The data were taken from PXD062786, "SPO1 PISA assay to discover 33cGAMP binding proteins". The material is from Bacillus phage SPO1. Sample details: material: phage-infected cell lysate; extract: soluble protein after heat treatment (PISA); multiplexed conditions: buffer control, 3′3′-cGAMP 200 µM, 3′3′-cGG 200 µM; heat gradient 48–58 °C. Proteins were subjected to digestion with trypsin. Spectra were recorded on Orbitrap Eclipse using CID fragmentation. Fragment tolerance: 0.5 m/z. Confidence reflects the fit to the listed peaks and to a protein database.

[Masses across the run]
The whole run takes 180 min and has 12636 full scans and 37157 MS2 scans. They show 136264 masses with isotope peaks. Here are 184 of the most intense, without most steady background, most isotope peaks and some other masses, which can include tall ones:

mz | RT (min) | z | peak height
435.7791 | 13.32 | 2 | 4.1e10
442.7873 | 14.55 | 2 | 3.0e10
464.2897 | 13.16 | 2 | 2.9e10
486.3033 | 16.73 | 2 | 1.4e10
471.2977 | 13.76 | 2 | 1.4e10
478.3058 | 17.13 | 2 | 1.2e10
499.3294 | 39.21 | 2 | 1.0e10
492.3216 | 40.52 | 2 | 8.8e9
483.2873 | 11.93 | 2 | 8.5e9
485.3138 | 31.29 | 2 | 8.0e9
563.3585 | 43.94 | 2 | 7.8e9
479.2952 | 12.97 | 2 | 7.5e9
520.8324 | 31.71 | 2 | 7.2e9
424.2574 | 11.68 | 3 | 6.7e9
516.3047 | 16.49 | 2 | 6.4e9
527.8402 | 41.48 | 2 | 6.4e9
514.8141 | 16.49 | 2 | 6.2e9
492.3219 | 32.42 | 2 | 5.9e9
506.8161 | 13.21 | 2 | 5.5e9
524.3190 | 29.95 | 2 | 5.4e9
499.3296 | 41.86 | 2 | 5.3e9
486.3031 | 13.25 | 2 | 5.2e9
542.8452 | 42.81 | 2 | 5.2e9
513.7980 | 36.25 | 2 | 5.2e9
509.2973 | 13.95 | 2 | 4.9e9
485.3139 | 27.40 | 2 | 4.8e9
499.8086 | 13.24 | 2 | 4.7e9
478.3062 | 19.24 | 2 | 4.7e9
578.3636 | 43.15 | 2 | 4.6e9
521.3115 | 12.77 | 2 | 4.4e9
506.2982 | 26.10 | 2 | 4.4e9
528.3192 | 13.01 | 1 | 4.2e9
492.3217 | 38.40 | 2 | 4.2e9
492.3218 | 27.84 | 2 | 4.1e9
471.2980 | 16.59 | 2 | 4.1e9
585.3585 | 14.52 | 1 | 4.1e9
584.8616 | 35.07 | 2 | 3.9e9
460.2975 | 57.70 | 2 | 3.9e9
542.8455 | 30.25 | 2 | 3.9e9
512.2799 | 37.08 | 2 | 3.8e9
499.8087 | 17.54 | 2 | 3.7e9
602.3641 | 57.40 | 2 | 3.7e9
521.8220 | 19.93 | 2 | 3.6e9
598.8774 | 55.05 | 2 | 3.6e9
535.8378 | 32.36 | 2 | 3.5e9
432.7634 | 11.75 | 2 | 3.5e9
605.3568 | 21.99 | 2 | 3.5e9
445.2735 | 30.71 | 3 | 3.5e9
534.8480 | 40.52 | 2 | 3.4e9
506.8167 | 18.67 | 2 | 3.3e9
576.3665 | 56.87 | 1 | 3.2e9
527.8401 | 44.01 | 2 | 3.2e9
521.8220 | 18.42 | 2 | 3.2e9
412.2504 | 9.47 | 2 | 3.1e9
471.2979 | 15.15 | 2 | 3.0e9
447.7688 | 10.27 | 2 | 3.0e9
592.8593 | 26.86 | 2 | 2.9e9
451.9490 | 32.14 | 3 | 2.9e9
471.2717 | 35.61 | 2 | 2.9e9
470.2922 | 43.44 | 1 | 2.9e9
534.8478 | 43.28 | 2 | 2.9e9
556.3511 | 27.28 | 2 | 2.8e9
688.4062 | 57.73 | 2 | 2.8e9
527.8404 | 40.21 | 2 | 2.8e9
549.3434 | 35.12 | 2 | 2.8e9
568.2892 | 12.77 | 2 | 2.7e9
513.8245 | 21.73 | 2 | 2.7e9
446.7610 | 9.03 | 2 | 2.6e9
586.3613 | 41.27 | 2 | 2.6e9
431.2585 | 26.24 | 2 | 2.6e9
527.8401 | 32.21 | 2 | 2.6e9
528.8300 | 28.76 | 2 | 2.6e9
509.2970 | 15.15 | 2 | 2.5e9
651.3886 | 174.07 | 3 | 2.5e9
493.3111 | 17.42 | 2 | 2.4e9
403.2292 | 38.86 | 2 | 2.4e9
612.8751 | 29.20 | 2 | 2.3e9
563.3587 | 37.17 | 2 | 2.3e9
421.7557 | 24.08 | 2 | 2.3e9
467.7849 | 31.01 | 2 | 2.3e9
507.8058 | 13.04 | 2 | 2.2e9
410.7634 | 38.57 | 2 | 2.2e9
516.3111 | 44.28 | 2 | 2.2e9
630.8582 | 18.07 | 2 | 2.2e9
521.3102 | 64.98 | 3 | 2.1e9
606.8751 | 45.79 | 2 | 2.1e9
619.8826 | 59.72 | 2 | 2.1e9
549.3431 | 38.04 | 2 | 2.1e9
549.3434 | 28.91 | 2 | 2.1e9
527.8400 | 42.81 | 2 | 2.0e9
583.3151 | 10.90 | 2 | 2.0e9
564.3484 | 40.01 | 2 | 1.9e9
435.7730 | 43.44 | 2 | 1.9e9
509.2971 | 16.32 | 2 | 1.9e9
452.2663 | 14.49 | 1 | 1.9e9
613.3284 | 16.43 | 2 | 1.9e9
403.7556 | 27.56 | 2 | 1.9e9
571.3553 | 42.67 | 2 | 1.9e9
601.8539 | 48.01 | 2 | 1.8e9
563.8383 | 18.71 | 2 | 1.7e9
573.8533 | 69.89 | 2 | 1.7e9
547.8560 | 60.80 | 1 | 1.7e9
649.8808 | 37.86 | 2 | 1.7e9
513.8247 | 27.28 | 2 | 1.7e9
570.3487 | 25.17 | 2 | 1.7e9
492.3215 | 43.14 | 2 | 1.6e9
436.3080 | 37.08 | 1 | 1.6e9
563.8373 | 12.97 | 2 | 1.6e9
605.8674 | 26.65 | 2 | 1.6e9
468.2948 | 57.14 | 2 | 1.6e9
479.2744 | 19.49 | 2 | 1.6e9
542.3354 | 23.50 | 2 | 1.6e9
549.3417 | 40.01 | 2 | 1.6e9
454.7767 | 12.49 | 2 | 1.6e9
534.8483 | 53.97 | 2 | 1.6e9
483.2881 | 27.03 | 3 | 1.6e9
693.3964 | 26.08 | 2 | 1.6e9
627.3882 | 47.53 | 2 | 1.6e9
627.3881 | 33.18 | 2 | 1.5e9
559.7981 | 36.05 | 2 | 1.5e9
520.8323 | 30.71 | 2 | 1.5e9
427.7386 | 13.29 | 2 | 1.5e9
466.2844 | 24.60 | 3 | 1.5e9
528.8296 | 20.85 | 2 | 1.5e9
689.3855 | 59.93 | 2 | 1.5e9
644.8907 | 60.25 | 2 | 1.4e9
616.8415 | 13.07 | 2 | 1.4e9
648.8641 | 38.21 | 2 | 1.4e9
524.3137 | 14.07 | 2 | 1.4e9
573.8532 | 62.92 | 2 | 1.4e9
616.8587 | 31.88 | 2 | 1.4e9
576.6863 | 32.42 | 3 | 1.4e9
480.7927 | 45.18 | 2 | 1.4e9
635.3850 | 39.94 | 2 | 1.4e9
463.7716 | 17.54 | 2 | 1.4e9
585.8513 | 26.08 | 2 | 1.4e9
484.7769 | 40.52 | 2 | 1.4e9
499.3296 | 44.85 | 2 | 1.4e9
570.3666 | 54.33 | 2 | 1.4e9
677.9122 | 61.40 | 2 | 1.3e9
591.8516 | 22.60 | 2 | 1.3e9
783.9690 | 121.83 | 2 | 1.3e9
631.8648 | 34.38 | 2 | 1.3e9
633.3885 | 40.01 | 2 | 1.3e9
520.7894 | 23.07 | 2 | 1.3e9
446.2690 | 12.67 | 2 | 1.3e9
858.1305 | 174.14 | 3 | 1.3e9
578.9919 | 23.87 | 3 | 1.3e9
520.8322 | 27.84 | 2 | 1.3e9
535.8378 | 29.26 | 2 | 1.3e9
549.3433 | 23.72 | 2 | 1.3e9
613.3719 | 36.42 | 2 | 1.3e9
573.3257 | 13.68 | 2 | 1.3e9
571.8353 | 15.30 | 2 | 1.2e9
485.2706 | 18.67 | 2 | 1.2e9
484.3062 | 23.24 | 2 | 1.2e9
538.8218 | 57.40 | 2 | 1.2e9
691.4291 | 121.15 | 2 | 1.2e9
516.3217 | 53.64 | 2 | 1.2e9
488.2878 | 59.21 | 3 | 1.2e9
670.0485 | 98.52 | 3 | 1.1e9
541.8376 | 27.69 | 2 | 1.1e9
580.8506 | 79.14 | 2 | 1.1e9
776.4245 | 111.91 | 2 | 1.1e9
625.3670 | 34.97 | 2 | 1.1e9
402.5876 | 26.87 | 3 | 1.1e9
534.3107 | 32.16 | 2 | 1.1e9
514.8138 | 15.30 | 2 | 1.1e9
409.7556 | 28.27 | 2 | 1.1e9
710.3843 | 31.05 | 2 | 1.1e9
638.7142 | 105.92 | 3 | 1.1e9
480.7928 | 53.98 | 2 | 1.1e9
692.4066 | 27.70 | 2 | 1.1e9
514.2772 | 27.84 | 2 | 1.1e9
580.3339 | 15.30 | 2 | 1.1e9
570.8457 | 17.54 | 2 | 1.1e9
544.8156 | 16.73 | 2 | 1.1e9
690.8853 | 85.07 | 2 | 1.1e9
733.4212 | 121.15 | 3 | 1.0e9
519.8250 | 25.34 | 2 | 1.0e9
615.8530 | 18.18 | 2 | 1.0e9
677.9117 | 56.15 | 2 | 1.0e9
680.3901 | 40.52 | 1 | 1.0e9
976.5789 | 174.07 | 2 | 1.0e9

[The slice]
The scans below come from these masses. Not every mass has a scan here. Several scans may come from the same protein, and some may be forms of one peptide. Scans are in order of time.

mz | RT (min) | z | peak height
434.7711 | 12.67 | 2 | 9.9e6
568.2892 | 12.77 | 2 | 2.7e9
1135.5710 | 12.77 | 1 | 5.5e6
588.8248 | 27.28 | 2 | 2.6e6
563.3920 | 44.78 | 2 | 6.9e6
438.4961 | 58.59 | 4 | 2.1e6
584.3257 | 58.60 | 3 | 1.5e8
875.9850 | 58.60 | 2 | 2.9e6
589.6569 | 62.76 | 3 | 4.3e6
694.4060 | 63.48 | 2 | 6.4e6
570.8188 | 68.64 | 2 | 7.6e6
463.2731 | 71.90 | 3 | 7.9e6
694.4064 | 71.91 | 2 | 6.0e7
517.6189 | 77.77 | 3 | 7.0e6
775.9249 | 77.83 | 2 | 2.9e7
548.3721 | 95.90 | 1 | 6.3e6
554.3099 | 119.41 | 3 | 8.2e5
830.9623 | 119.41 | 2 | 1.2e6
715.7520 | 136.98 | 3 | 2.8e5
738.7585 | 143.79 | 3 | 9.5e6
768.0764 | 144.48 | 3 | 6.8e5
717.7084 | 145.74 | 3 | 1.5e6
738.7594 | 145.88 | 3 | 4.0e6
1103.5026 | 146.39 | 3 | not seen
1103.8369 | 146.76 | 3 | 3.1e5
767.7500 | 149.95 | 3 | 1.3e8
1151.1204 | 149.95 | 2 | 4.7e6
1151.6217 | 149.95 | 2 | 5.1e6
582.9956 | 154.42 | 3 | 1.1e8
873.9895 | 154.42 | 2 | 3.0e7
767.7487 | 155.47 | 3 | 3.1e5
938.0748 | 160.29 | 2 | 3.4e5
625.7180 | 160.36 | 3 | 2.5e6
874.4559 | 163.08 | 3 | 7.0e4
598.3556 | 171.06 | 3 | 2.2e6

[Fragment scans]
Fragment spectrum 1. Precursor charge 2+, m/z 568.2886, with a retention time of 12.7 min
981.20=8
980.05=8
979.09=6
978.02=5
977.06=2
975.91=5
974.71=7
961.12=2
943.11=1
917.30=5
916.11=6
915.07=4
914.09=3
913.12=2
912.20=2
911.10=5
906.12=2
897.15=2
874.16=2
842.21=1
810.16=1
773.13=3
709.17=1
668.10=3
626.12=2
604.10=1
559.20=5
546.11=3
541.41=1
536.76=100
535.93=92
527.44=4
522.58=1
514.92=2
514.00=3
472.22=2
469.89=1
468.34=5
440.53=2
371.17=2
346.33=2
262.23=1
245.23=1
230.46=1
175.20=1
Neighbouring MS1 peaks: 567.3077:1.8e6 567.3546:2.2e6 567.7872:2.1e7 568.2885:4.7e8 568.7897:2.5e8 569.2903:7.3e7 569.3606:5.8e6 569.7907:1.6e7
Suggested sequence: [+304.2071]-YTGM[+15.9949]TSR
Conf.: high
Fragment annotation: 559.20 = p-H2O++, 468.34 = b1, 668.10 = y6, 773.13 = b4, 961.12 = b6, 874.16 = b5

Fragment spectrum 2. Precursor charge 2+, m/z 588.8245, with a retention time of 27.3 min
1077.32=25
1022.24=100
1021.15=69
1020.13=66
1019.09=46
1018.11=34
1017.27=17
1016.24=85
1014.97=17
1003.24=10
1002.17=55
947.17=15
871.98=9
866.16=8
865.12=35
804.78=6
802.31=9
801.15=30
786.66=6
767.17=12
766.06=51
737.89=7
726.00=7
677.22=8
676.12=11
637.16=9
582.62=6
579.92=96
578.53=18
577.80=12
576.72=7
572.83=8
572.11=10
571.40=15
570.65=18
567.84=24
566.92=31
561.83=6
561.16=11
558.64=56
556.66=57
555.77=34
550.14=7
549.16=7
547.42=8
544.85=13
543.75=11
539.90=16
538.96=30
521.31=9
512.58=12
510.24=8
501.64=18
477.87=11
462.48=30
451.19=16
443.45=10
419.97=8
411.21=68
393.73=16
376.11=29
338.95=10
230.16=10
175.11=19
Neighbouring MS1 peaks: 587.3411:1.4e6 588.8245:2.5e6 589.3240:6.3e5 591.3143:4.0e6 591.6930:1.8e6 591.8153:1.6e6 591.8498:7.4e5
Suggested sequence: [+304.2071]-AFNEVHR
Conf.: very low
Fragment annotation: 579.92 = p-H2O++, 411.21 = y3, 1002.17 = b6, 766.06 = b4, 865.12 = b5, 801.15 = y6, 376.11 = b1, 175.11 = y1, 501.64 = b6++, 767.17 = b4 isotope, 1003.24 = b6 isotope, 802.31 = y6 isotope, 637.16 = b3, 866.16 = b5 isotope

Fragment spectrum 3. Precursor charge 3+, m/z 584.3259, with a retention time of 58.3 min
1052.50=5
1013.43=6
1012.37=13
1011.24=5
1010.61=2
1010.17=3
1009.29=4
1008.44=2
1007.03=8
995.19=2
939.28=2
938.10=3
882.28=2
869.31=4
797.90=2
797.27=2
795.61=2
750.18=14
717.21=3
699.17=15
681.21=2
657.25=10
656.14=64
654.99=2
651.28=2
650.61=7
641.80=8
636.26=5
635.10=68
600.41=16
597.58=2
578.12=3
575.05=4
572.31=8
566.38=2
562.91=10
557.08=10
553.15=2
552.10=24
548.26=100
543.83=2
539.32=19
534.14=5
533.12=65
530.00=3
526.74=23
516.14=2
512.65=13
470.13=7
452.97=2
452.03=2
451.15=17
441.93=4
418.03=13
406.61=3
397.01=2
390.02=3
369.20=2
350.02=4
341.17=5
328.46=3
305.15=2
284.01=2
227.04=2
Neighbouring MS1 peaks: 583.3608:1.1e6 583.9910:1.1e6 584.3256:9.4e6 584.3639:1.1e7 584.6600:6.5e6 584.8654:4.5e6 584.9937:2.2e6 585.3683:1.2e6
Suggested sequence: [+304.2071]-HDVPEGIM[+15.9949]TK[+304.2071]
Conf.: very high
Fragment annotation: 548.26 = y7++, 656.14 = b3, 552.10 = y2, 526.74 = b7++, 539.32 = y7-H2O++, 451.15 = y1, 600.41 = b8++, 699.17 = y3, 657.25 = b3 isotope, 557.08 = b2, 470.13 = b6++, 650.61 = b9++, 1052.50 = b7, 350.02 = y3++, 869.31 = y5, 406.61 = y4++, 328.46 = b3++, 882.28 = b5, 452.03 = y1 isotope, 553.15 = y2 isotope

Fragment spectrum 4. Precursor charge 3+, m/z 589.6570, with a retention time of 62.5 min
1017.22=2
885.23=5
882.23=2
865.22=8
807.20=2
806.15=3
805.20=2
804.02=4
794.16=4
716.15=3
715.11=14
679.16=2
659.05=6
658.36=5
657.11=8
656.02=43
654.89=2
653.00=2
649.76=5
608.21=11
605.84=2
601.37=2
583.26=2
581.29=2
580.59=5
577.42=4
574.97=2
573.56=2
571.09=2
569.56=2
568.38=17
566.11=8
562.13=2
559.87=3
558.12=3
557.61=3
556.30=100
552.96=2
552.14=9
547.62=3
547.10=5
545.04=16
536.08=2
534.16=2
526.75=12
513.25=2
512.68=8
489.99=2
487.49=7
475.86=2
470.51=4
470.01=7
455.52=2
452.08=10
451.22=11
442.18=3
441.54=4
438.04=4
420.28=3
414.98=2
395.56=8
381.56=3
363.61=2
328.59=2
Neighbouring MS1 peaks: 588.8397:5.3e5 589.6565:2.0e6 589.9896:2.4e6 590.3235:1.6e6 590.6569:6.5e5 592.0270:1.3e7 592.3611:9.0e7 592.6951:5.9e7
Against scan 3, this peptide measures about 15.99 Da heavier. Recurring here: scan 3's b3, b6++, b7++, y1 and y2. Moved by the same mass, divided by the ion's charge: that scan's b8++ to 608.21, y3 to 715.11, y5 to 885.23, y7++ to 556.30.
Suggested sequence: [+304.2071]-HDVPEGIM[+31.9898]TK[+304.2071]
Conf.: high
Fragment annotation: 556.30 = y7++, 656.02 = b3, 715.11 = y3, 526.75 = b7++, 451.22 = y1, 608.21 = b8++, 552.14 = y2, 657.11 = b3 isotope, 470.01 = b6++, 885.23 = y5, 441.54 = b5++, 716.15 = y3 isotope, 605.84 = y8++, 552.96 = y2 isotope

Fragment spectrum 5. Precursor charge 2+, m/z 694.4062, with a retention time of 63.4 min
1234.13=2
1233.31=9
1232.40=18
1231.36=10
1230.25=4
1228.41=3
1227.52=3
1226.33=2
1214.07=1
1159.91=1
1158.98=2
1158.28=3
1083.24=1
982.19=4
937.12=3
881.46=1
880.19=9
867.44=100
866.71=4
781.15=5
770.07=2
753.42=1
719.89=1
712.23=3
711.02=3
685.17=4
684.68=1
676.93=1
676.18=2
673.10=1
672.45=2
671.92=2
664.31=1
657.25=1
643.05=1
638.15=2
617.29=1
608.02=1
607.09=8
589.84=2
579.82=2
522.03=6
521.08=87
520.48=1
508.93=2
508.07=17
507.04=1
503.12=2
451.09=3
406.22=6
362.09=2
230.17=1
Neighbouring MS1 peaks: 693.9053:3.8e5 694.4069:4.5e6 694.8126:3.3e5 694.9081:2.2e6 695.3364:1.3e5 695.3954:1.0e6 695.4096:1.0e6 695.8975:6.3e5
Suggested sequence: [+304.2071]-TDPYVGK[+304.2071]
Conf.: very high
Fragment annotation: 867.44 = y5, 521.08 = b2, 508.07 = y2, 880.19 = b5, 607.09 = y3, 522.03 = b2 isotope, 406.22 = b1, 781.15 = b4, 982.19 = y6, 685.17 = p-H2O++, 937.12 = b6, 451.09 = y1, 508.93 = y2 isotope, 608.02 = y3 isotope

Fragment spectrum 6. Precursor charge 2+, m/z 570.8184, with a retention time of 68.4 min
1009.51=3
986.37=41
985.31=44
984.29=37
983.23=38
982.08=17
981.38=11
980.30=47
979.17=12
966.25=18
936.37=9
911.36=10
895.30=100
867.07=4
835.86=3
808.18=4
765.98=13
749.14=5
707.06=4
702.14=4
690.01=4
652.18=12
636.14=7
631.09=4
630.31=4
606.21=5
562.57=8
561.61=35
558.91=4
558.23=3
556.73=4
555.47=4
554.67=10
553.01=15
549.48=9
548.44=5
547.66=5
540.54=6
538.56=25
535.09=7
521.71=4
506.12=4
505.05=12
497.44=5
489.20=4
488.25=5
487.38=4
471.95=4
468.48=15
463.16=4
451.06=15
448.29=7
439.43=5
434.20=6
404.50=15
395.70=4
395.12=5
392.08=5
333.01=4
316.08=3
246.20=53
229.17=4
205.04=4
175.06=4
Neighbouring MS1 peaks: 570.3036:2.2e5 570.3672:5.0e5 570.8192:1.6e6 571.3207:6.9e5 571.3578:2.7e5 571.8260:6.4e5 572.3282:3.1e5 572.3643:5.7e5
Suggested sequence: [+304.2071]-SIFNEAR
Conf.: very high
Fragment annotation: 895.30 = b5, 246.20 = y2, 561.61 = p-H2O++, 966.25 = b6, 505.05 = b2, 652.18 = b3, 636.14 = y5, 392.08 = b1, 175.06 = y1, 471.95 = y4-NH3, 506.12 = b2 isotope

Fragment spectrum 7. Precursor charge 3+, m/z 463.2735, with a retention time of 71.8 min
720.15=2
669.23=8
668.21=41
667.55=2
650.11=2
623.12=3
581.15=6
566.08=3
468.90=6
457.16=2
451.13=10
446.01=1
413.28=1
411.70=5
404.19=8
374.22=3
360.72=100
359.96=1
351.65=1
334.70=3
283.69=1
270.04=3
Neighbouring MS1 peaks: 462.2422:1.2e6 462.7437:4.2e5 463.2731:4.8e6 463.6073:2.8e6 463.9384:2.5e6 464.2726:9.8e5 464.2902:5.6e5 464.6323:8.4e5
Suggested sequence: [+304.2071]-YISPGDK[+304.2071]
Conf.: very high
Fragment annotation: 360.72 = y4++, 668.21 = b3, 451.13 = y1, 404.19 = y5++, 669.23 = b3 isotope, 581.15 = b2, 411.70 = b5++, 566.08 = y2, 623.12 = y3, 374.22 = b4-H2O++, 720.15 = y4, 457.16 = p-H2O+++

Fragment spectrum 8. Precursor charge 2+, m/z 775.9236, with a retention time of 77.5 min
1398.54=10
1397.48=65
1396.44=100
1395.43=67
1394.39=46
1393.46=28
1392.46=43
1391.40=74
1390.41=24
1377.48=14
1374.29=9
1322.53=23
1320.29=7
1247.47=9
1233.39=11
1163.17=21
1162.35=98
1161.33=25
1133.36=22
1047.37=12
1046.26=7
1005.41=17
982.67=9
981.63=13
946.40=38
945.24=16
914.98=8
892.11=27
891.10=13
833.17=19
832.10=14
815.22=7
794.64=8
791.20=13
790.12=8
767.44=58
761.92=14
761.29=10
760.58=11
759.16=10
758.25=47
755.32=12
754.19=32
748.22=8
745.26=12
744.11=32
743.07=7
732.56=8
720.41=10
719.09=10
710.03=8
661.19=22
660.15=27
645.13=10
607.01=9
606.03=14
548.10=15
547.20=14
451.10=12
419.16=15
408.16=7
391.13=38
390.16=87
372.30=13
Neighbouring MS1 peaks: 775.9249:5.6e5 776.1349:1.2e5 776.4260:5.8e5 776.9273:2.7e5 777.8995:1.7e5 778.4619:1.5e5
Suggested sequence: [+304.2071]-NQLTAITDASGR
Conf.: very high
Fragment annotation: 390.16 = y4, 744.11 = b4-NH3, 660.15 = b3, 1161.33 = b8, 945.24 = b6, 419.16 = b1, 547.20 = b2, 606.03 = y6, 832.10 = b5, 891.10 = y9, 745.26 = b4-NH3 isotope, 761.29 = b4, 719.09 = y7, 790.12 = y8, 743.07 = b4-H2O, 1046.26 = b7, 815.22 = b5-NH3

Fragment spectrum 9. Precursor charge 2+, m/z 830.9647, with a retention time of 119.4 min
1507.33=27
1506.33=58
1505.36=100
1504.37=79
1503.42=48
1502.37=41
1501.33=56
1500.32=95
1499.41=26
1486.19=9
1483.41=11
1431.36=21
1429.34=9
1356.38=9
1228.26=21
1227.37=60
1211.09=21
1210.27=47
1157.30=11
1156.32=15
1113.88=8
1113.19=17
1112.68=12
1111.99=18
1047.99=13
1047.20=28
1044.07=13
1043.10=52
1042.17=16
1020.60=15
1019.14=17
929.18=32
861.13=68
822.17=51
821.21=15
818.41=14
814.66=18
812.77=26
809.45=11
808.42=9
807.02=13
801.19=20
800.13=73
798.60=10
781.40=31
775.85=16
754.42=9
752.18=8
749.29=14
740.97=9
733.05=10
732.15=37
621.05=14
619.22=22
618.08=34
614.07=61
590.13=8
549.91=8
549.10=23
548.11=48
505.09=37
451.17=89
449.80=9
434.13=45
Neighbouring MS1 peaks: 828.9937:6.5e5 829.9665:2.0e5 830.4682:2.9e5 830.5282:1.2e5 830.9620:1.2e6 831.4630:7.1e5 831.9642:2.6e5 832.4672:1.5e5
Suggested sequence: [+304.2071]-EALNEWYK[+304.2071]
Conf.: very high
Fragment annotation: 451.17 = y1, 800.13 = y3, 861.13 = b5, 614.07 = y2, 1227.37 = y7, 1043.10 = y5, 1210.27 = b7, 505.09 = b2, 732.15 = b4, 618.08 = b3, 929.18 = y4, 1047.20 = b6, 1211.09 = b7 isotope, 1228.26 = y7 isotope, 801.19 = y3 isotope, 1156.32 = y6, 1044.07 = y5 isotope, 1157.30 = y6 isotope, 733.05 = b4 isotope, 590.13 = a3

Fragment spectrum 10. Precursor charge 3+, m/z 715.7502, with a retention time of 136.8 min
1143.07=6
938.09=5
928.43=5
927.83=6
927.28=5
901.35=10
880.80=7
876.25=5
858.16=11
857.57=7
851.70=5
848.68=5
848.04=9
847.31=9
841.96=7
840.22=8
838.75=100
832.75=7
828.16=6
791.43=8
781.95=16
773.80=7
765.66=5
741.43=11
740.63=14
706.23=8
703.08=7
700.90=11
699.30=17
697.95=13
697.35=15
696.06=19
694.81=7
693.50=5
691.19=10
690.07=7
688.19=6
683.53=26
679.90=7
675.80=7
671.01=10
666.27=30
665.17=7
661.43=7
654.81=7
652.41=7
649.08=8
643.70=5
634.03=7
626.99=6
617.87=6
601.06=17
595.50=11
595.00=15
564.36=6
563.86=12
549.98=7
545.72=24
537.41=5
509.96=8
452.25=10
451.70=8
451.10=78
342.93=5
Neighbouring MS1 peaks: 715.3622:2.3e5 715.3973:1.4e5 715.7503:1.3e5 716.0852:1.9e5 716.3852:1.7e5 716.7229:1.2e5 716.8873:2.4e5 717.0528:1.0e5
Suggested sequence: [+304.2071]-ASEGGTIVAVQYTIK[+304.2071]
Conf.: very high
Fragment annotation: 838.75 = b14-H2O++, 451.10 = y1, 545.72 = b9++, 563.86 = y7++, 595.50 = b10++, 848.04 = b14++, 706.23 = b5, 791.43 = b13++, 841.96 = y13++

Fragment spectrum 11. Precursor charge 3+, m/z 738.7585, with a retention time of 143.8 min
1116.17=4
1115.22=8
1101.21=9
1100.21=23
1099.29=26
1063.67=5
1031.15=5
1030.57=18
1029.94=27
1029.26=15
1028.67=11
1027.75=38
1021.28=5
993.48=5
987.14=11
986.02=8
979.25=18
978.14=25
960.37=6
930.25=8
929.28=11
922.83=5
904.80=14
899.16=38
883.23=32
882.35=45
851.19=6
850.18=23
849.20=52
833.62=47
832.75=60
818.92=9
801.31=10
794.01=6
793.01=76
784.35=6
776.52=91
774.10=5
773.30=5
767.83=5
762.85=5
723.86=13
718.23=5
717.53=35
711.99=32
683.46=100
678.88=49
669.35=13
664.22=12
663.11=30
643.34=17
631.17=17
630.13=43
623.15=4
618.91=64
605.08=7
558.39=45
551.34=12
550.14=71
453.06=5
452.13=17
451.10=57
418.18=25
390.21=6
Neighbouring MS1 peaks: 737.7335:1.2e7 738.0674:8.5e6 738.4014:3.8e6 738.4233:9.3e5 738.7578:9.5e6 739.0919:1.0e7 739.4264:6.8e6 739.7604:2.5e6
Suggested sequence: [+304.2071]-LPDIGEGIHEGEIVK[+304.2071]
Conf.: very high
Fragment annotation: 683.46 = b10++, 776.52 = b12++, 793.01 = y12++, 550.14 = y2, 618.91 = b9++, 832.75 = b13++, 451.10 = y1, 849.20 = y5, 882.35 = b14++, 558.39 = y7++, 630.13 = b3, 899.16 = y14++, 711.99 = b11++, 663.11 = y3, 1099.29 = b8, 418.18 = b1, 978.14 = y6, 1100.21 = b8 isotope, 979.25 = y6 isotope, 643.34 = y9++, 452.13 = y1 isotope, 631.17 = b3 isotope, 664.22 = y3 isotope, 929.28 = b6, 930.25 = b6 isotope, 1115.22 = y7, 390.21 = a1, 960.37 = y6-H2O, 1116.17 = y7 isotope

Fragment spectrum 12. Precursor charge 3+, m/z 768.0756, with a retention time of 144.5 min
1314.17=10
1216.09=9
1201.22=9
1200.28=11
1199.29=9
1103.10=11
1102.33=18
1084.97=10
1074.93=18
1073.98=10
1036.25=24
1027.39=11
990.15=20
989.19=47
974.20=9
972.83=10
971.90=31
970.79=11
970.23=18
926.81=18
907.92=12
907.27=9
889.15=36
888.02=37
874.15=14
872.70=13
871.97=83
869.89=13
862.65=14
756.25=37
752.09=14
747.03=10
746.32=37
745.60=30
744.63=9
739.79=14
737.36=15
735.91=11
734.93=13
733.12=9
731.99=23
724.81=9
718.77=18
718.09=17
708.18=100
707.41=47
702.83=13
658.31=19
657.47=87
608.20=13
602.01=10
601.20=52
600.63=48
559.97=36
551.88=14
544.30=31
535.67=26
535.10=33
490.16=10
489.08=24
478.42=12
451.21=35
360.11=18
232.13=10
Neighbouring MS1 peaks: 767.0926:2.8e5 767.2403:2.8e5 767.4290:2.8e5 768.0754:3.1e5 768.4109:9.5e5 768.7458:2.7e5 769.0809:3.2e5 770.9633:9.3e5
Suggested sequence: [+304.2071]-DLPDGATIILTN[+0.9840]NVAEQGR
Conf.: low
Close rivals: [+304.2071]-DLPDGATIILTNN[+0.9840]VAEQGR [very low]
The doubt is over which residue is modified.
Fragment annotation, taking the likeliest candidate: 708.18 = b11++, 657.47 = b10++, 871.97 = b14++, 601.20 = b9++, 989.19 = y9, 888.02 = y8, 756.25 = b12-H2O++ or y7-NH3, 559.97 = y5, 971.90 = b16++, 544.30 = b8++, 1036.25 = b17++, 489.08 = y4, 990.15 = y9 isotope, 360.11 = y3, 1102.33 = y10, 551.88 = y10++, 608.20 = y11++, 490.16 = y4 isotope, 232.13 = y2, 907.27 = b15++, 974.20 = b7

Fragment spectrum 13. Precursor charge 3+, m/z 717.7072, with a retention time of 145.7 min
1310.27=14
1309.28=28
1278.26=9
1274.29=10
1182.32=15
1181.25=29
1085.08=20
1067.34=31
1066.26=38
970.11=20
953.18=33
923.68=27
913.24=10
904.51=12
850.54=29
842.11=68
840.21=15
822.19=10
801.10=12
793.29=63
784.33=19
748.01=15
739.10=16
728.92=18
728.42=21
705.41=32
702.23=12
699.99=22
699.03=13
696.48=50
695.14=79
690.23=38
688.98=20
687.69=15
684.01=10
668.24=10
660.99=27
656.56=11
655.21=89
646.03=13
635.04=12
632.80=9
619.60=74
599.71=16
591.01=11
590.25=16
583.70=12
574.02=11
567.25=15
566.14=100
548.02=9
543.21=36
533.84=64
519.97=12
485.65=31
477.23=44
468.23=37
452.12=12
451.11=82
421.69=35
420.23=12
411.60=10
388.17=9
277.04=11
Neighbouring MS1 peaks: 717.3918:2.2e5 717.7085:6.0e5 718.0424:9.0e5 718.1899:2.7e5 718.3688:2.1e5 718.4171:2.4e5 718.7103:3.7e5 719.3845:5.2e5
Suggested sequence: [+304.2071]-GFTETLLDGAM[+15.9949]EDK[+304.2071]
Conf.: very high
Fragment annotation: 566.14 = y2, 655.21 = b10++, 451.11 = y1, 695.14 = y3, 619.60 = b9++, 842.11 = y4, 533.84 = b7++, 793.29 = b12++, 1066.26 = b7, 543.21 = y7++, 421.69 = y4++, 953.18 = b6, 485.65 = y6++, 1067.34 = b7 isotope, 1181.25 = b8, 850.54 = b13++, 1309.28 = b10, 1085.08 = y7, 970.11 = y6, 784.33 = b12-H2O++, 728.92 = b11++, 739.10 = b4, 599.71 = y8++, 1182.32 = b8 isotope, 567.25 = y2 isotope, 840.21 = b5, 1310.27 = b10 isotope, 646.03 = b10-H2O++, 452.12 = y1 isotope, 656.56 = y9++, 913.24 = y5, 822.19 = b5-H2O or y12++, 548.02 = y2-H2O

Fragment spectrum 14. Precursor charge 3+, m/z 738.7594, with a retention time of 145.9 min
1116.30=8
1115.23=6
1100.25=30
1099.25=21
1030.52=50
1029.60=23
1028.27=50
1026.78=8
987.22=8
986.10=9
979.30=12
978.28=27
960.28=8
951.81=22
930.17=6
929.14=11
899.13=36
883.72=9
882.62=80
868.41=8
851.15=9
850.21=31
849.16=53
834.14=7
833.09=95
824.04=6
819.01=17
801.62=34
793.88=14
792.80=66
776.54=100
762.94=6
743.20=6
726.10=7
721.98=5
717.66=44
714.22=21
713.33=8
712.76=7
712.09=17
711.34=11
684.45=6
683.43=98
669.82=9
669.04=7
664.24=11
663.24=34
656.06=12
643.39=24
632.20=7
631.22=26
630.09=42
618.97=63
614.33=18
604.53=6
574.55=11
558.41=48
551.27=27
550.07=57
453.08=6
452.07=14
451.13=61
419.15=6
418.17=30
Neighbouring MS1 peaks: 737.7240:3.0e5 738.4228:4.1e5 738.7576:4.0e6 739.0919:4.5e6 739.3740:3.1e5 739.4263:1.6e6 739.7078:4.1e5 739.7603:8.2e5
The same precursor as scan 11, but 2 min later. Shared peaks include that scan's y3, y5, y6, y7, y7++, y9++, y12++ and y14++.
Suggested sequence: [+304.2071]-LPDIGEGIHEGEIVK[+304.2071]
Conf.: very high
Fragment annotation: 776.54 = b12++, 683.43 = b10++, 833.09 = b13++, 882.62 = b14++, 792.80 = y12++, 618.97 = b9++, 451.13 = y1, 550.07 = y2 or b8++, 849.16 = y5, 558.41 = y7++, 630.09 = b3, 899.13 = y14++, 663.24 = y3, 418.17 = b1, 978.28 = y6, 643.39 = y9++, 1099.25 = b8, 712.09 = b11++, 452.07 = y1 isotope, 979.30 = y6 isotope, 929.14 = b6, 664.24 = y3 isotope, 960.28 = y6-H2O, 419.15 = b1 isotope, 1115.23 = y7, 930.17 = b6 isotope, 743.20 = b4

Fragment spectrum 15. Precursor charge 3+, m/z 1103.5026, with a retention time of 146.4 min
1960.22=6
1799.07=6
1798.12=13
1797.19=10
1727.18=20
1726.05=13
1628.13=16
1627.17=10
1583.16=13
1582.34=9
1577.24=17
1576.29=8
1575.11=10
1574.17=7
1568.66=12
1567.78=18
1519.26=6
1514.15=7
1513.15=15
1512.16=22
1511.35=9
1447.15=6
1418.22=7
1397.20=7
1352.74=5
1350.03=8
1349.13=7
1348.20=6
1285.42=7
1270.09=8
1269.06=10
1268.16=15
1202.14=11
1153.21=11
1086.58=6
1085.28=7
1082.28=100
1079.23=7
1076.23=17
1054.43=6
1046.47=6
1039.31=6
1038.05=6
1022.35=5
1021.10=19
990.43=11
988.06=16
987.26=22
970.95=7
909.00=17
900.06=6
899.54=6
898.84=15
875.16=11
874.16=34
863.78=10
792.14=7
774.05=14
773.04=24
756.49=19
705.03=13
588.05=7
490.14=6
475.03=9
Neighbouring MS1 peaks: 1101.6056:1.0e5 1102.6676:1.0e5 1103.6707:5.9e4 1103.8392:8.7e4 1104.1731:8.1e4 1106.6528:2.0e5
Suggested sequence: [+304.2071]-NATNGFEDDEDDVAYM[+15.9949]DVLTGQLYHR
Conf.: very high
Fragment annotation: 874.16 = y7, 773.04 = y6, 987.26 = y8, 1512.16 = b11, 1021.10 = y17++ or b7-NH3, 756.49 = y12++ or b11++, 1567.78 = b25++, 909.00 = b6, 1268.16 = b9 or b20++, 1513.15 = b11 isotope, 898.84 = y15++, 774.05 = y6 isotope, 705.03 = b4, 1153.21 = b8, 875.16 = y7 isotope, 1627.17 = b12, 863.78 = b13++, 475.03 = y3, 1582.34 = y13, 1511.35 = y12, 792.14 = y13++, 588.05 = y4, 1397.20 = b10, 490.14 = b2, 1038.05 = b7, 1054.43 = b16++, 1348.20 = y11, 1086.58 = y9

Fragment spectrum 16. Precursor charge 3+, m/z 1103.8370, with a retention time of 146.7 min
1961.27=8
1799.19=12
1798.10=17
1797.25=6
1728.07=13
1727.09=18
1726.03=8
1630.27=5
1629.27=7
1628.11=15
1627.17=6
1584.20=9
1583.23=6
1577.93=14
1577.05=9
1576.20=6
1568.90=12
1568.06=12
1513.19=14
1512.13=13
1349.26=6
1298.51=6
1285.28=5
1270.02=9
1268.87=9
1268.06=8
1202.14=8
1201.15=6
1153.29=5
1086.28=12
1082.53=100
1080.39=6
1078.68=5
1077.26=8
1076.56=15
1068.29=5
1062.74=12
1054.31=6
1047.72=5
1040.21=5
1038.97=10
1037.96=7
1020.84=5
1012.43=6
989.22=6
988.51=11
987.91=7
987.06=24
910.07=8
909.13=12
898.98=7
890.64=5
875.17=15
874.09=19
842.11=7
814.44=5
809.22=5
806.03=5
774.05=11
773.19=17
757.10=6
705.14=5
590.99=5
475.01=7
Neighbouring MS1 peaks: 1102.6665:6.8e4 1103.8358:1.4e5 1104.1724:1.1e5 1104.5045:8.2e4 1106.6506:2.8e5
Suggested sequence: [+304.2071]-NATNGFEDDEDDVAYM[+15.9949]DVLTGQLYHR selected as M+1
Conf.: very high
Fragment annotation: 1727.09 = b13, 1798.10 = b14, 1628.11 = b12, 1512.13 = y12, 1728.07 = b13 isotope, 1568.06 = b25++, 1799.19 = b14 isotope, 1038.97 = b7, 1268.87 = b9 or b20++, 1961.27 = b15, 1629.27 = b12 isotope, 1797.25 = y15, 1012.43 = y17-H2O++, 1583.23 = y13, 1078.68 = y18++, 1020.84 = b7-H2O

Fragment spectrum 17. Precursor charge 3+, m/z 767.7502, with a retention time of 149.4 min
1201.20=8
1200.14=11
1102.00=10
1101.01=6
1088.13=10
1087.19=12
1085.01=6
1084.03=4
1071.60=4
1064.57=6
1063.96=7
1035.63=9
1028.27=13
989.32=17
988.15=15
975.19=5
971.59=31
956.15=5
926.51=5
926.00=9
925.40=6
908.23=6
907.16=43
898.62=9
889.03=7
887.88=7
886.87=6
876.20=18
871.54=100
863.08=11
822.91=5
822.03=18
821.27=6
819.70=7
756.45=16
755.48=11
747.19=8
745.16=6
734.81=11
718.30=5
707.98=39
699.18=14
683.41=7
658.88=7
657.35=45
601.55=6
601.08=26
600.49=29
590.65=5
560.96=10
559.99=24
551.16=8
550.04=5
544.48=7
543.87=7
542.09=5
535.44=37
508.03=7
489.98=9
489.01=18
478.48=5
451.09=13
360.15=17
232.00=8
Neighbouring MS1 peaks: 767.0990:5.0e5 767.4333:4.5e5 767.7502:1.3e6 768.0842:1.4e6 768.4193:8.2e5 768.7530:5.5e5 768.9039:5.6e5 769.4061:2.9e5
Suggested sequence: [+304.2071]-DLPDGATIILTNNVAEQGR
Conf.: very high
Fragment annotation: 871.54 = b14++, 657.35 = b10++, 907.16 = b15++, 707.98 = b11++, 971.59 = b16++, 600.49 = b9++, 559.99 = y5, 822.03 = b13++, 489.01 = y4, 360.15 = y3, 988.15 = y9, 1087.19 = b8, 560.96 = y5 isotope, 1088.13 = b8 isotope, 1035.63 = b17++, 232.00 = y2, 551.16 = y10++, 1063.96 = b18++, 745.16 = b4

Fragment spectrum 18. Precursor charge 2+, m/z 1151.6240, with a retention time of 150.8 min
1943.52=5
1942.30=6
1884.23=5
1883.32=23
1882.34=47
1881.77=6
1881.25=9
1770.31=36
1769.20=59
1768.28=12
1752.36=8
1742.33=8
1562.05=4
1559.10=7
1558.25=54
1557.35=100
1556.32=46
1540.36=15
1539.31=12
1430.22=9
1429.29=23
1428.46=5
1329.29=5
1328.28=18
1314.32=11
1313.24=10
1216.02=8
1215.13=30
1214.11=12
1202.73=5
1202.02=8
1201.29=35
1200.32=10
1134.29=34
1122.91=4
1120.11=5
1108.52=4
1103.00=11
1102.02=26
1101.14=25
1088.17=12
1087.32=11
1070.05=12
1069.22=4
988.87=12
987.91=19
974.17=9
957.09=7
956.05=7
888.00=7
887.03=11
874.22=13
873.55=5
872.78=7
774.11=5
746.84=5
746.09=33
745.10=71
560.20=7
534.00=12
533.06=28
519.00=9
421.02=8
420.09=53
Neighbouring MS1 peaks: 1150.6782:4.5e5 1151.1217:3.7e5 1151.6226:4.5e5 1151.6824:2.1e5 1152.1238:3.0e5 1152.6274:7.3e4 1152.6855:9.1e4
Suggested sequence: [+304.2071]-DLPDGATIILTNNVAEQGR selected as M+1
Conf.: very high
Fragment annotation: 1769.20 = y17, 420.09 = b1, 1882.34 = y18, 1770.31 = y17 isotope, 1883.32 = y18 isotope, 421.02 = b1 isotope, 560.20 = y5, 1942.30 = b16

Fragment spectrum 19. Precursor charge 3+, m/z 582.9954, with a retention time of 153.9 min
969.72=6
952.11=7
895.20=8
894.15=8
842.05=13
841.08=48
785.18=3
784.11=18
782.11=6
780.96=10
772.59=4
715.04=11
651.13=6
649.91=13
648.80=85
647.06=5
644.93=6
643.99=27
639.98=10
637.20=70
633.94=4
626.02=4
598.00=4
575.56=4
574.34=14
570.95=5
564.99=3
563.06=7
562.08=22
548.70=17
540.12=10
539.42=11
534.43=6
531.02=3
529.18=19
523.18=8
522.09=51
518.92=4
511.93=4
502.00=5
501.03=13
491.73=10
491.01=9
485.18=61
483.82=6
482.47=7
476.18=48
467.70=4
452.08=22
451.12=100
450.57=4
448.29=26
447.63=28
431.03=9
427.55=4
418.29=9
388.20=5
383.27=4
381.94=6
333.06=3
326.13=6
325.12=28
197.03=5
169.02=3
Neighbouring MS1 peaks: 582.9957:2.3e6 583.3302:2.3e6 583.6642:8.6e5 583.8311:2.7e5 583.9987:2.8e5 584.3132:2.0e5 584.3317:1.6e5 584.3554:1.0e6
Suggested sequence: [+304.2071]-ISEFLSDAEK[+304.2071]
Conf.: very high
Fragment annotation: 451.12 = y1, 648.80 = b9++, 447.63 = b5++, 452.08 = y1 isotope, 491.73 = b6++, 639.98 = b9-H2O++, 418.29 = b1, 483.82 = y6++

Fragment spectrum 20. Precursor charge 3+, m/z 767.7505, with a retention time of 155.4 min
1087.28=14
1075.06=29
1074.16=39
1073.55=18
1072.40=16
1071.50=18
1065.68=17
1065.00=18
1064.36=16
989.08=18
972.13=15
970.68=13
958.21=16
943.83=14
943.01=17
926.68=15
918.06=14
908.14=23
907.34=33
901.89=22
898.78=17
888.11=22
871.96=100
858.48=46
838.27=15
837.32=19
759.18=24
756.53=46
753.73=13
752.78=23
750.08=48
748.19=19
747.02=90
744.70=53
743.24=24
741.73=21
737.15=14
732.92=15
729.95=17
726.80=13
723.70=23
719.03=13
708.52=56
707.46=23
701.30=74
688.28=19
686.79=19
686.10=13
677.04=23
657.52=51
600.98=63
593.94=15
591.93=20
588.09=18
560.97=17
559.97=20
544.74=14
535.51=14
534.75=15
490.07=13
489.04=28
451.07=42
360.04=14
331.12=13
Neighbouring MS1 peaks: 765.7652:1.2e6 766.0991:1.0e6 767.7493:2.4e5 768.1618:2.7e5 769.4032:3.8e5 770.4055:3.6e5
The same precursor as scan 17, but 6 min later. Recurring here: that scan's b9++, b10++, b14++, b15++, b18++ and y3.
Suggested sequence: [+304.2071]-DLPDGATIILTNNVAEQGR
Conf.: high
Fragment annotation: 871.96 = b14++, 600.98 = b9++, 657.52 = b10++, 907.34 = b15++, 1064.36 = b18++, 360.04 = y3

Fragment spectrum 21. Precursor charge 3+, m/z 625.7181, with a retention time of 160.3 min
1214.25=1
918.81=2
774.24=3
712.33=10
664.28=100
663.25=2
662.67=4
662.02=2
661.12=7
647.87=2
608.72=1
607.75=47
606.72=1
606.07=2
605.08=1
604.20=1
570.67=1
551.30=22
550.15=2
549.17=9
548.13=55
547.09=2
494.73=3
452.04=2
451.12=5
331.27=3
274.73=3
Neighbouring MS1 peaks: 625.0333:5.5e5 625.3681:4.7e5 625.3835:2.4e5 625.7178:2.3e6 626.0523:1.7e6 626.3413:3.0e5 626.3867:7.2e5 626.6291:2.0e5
Suggested sequence: [+304.2071]-TELPQDIIIPK[+304.2071]
Conf.: high
Fragment annotation: 664.28 = b9++, 548.13 = y2, 607.75 = b8++, 551.30 = b7++, 549.17 = y2 isotope, 661.12 = y3, 451.12 = y1, 274.73 = y2++, 774.24 = y4, 494.73 = b6++, 331.27 = y3++, 662.02 = y3 isotope, 452.04 = y1 isotope

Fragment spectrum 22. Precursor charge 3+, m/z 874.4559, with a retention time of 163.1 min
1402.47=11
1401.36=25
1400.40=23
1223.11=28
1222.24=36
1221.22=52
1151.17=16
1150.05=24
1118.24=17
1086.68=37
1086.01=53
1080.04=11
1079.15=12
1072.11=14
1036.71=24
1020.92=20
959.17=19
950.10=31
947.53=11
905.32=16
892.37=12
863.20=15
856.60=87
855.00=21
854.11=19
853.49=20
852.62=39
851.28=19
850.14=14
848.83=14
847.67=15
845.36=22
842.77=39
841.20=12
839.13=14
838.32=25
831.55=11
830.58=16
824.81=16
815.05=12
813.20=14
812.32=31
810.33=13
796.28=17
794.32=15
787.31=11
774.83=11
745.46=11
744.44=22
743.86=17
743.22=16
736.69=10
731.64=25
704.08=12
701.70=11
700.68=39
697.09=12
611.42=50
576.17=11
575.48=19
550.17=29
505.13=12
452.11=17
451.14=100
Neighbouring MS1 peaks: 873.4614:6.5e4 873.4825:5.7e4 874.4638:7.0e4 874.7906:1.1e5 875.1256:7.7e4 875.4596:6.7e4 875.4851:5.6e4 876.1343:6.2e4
Suggested sequence: [+304.2071]-TADETEGAAAPSVSAFDFVK[+304.2071]
Conf.: high
Fragment annotation: 451.14 = y1, 1086.01 = b19++, 611.42 = b10++, 700.68 = y10++, 812.32 = y4, 550.17 = y2, 743.86 = b13-H2O++, 796.28 = b14++, 452.11 = y1 isotope, 905.32 = b16++, 813.20 = y4 isotope, 787.31 = b14-H2O++, 736.69 = y11++

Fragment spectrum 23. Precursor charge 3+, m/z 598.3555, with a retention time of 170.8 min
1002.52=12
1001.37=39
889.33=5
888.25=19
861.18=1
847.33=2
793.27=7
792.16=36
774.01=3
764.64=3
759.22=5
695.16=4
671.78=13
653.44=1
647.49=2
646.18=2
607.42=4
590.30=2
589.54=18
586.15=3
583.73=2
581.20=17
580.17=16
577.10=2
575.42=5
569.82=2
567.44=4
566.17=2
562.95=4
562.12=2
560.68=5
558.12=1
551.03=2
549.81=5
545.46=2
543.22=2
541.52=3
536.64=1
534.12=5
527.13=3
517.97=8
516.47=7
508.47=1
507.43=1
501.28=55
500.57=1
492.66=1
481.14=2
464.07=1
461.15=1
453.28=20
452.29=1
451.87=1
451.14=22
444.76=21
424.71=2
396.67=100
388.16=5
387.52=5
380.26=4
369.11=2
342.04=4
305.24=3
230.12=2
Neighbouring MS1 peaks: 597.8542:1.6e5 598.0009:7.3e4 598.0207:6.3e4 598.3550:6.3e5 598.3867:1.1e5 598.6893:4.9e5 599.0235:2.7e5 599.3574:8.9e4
Suggested sequence: [+304.2071]-IDIIELPDEK[+304.2071]
Conf.: very high
Fragment annotation: 396.67 = y4++, 501.28 = b6++, 1001.37 = b6, 792.16 = y4, 451.14 = y1, 444.76 = b5++, 453.28 = y5++, 888.25 = b5 or y5-NH3, 580.17 = y2, 671.78 = b9++, 1002.52 = b6 isotope, 793.27 = y4 isotope, 549.81 = b7++, 759.22 = b4, 695.16 = y3, 646.18 = b3

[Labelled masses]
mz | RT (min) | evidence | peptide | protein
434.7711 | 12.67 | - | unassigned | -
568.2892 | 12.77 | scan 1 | [+304.2071]-YTGM[+15.9949]TSR | -
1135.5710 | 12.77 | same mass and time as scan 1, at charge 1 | [+304.2071]-YTGM[+15.9949]TSR | -
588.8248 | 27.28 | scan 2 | [+304.2071]-AFNEVHR (only a guess) | -
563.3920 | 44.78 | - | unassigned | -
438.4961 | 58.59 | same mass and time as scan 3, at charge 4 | [+304.2071]-HDVPEGIM[+15.9949]TK[+304.2071] | -
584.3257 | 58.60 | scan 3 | [+304.2071]-HDVPEGIM[+15.9949]TK[+304.2071] | -
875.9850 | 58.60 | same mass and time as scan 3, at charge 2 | [+304.2071]-HDVPEGIM[+15.9949]TK[+304.2071] | -
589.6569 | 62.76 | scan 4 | [+304.2071]-HDVPEGIM[+31.9898]TK[+304.2071] | -
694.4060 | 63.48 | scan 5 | [+304.2071]-TDPYVGK[+304.2071] | -
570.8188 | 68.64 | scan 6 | [+304.2071]-SIFNEAR | -
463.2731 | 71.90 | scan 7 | [+304.2071]-YISPGDK[+304.2071] | Gp32.5 (B6V2K2)
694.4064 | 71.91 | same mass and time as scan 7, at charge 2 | [+304.2071]-YISPGDK[+304.2071] | Gp32.5 (B6V2K2)
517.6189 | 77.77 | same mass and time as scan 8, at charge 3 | [+304.2071]-NQLTAITDASGR | -
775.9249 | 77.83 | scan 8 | [+304.2071]-NQLTAITDASGR | -
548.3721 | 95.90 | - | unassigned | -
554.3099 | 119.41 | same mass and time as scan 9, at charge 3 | [+304.2071]-EALNEWYK[+304.2071] | -
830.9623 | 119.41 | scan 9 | [+304.2071]-EALNEWYK[+304.2071] | -
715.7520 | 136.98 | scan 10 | [+304.2071]-ASEGGTIVAVQYTIK[+304.2071] | -
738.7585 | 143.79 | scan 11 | [+304.2071]-LPDIGEGIHEGEIVK[+304.2071] | -
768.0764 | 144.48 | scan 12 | [+304.2071]-DLPDGATIILTN[+0.9840]NVAEQGR (site uncertain) | -
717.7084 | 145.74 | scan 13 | [+304.2071]-GFTETLLDGAM[+15.9949]EDK[+304.2071] | -
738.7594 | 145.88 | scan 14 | [+304.2071]-LPDIGEGIHEGEIVK[+304.2071] | -
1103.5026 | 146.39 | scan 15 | [+304.2071]-NATNGFEDDEDDVAYM[+15.9949]DVLTGQLYHR | Gp32.5 (B6V2K2)
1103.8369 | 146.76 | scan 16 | [+304.2071]-NATNGFEDDEDDVAYM[+15.9949]DVLTGQLYHR selected as M+1 | Gp32.5 (B6V2K2)
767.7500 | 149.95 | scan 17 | [+304.2071]-DLPDGATIILTNNVAEQGR | -
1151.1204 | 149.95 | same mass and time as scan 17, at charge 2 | [+304.2071]-DLPDGATIILTNNVAEQGR | -
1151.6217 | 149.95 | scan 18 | [+304.2071]-DLPDGATIILTNNVAEQGR selected as M+1 | -
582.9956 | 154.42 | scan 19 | [+304.2071]-ISEFLSDAEK[+304.2071] | Gp32.5 (B6V2K2)
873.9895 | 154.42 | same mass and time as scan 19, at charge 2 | [+304.2071]-ISEFLSDAEK[+304.2071] | Gp32.5 (B6V2K2)
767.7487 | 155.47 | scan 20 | [+304.2071]-DLPDGATIILTNNVAEQGR | -
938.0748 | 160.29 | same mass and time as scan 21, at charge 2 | [+304.2071]-TELPQDIIIPK[+304.2071] | -
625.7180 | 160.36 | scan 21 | [+304.2071]-TELPQDIIIPK[+304.2071] | -
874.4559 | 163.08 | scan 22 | [+304.2071]-TADETEGAAAPSVSAFDFVK[+304.2071] | -
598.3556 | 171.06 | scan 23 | [+304.2071]-IDIIELPDEK[+304.2071] | -

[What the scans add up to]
- Scans 7, 15, 16 and 19: 3 peptides of Gp32.5 (32.5, B6V2K2). These scans cover residues 6-12, 30-55 and 57-66 of its 100 residues.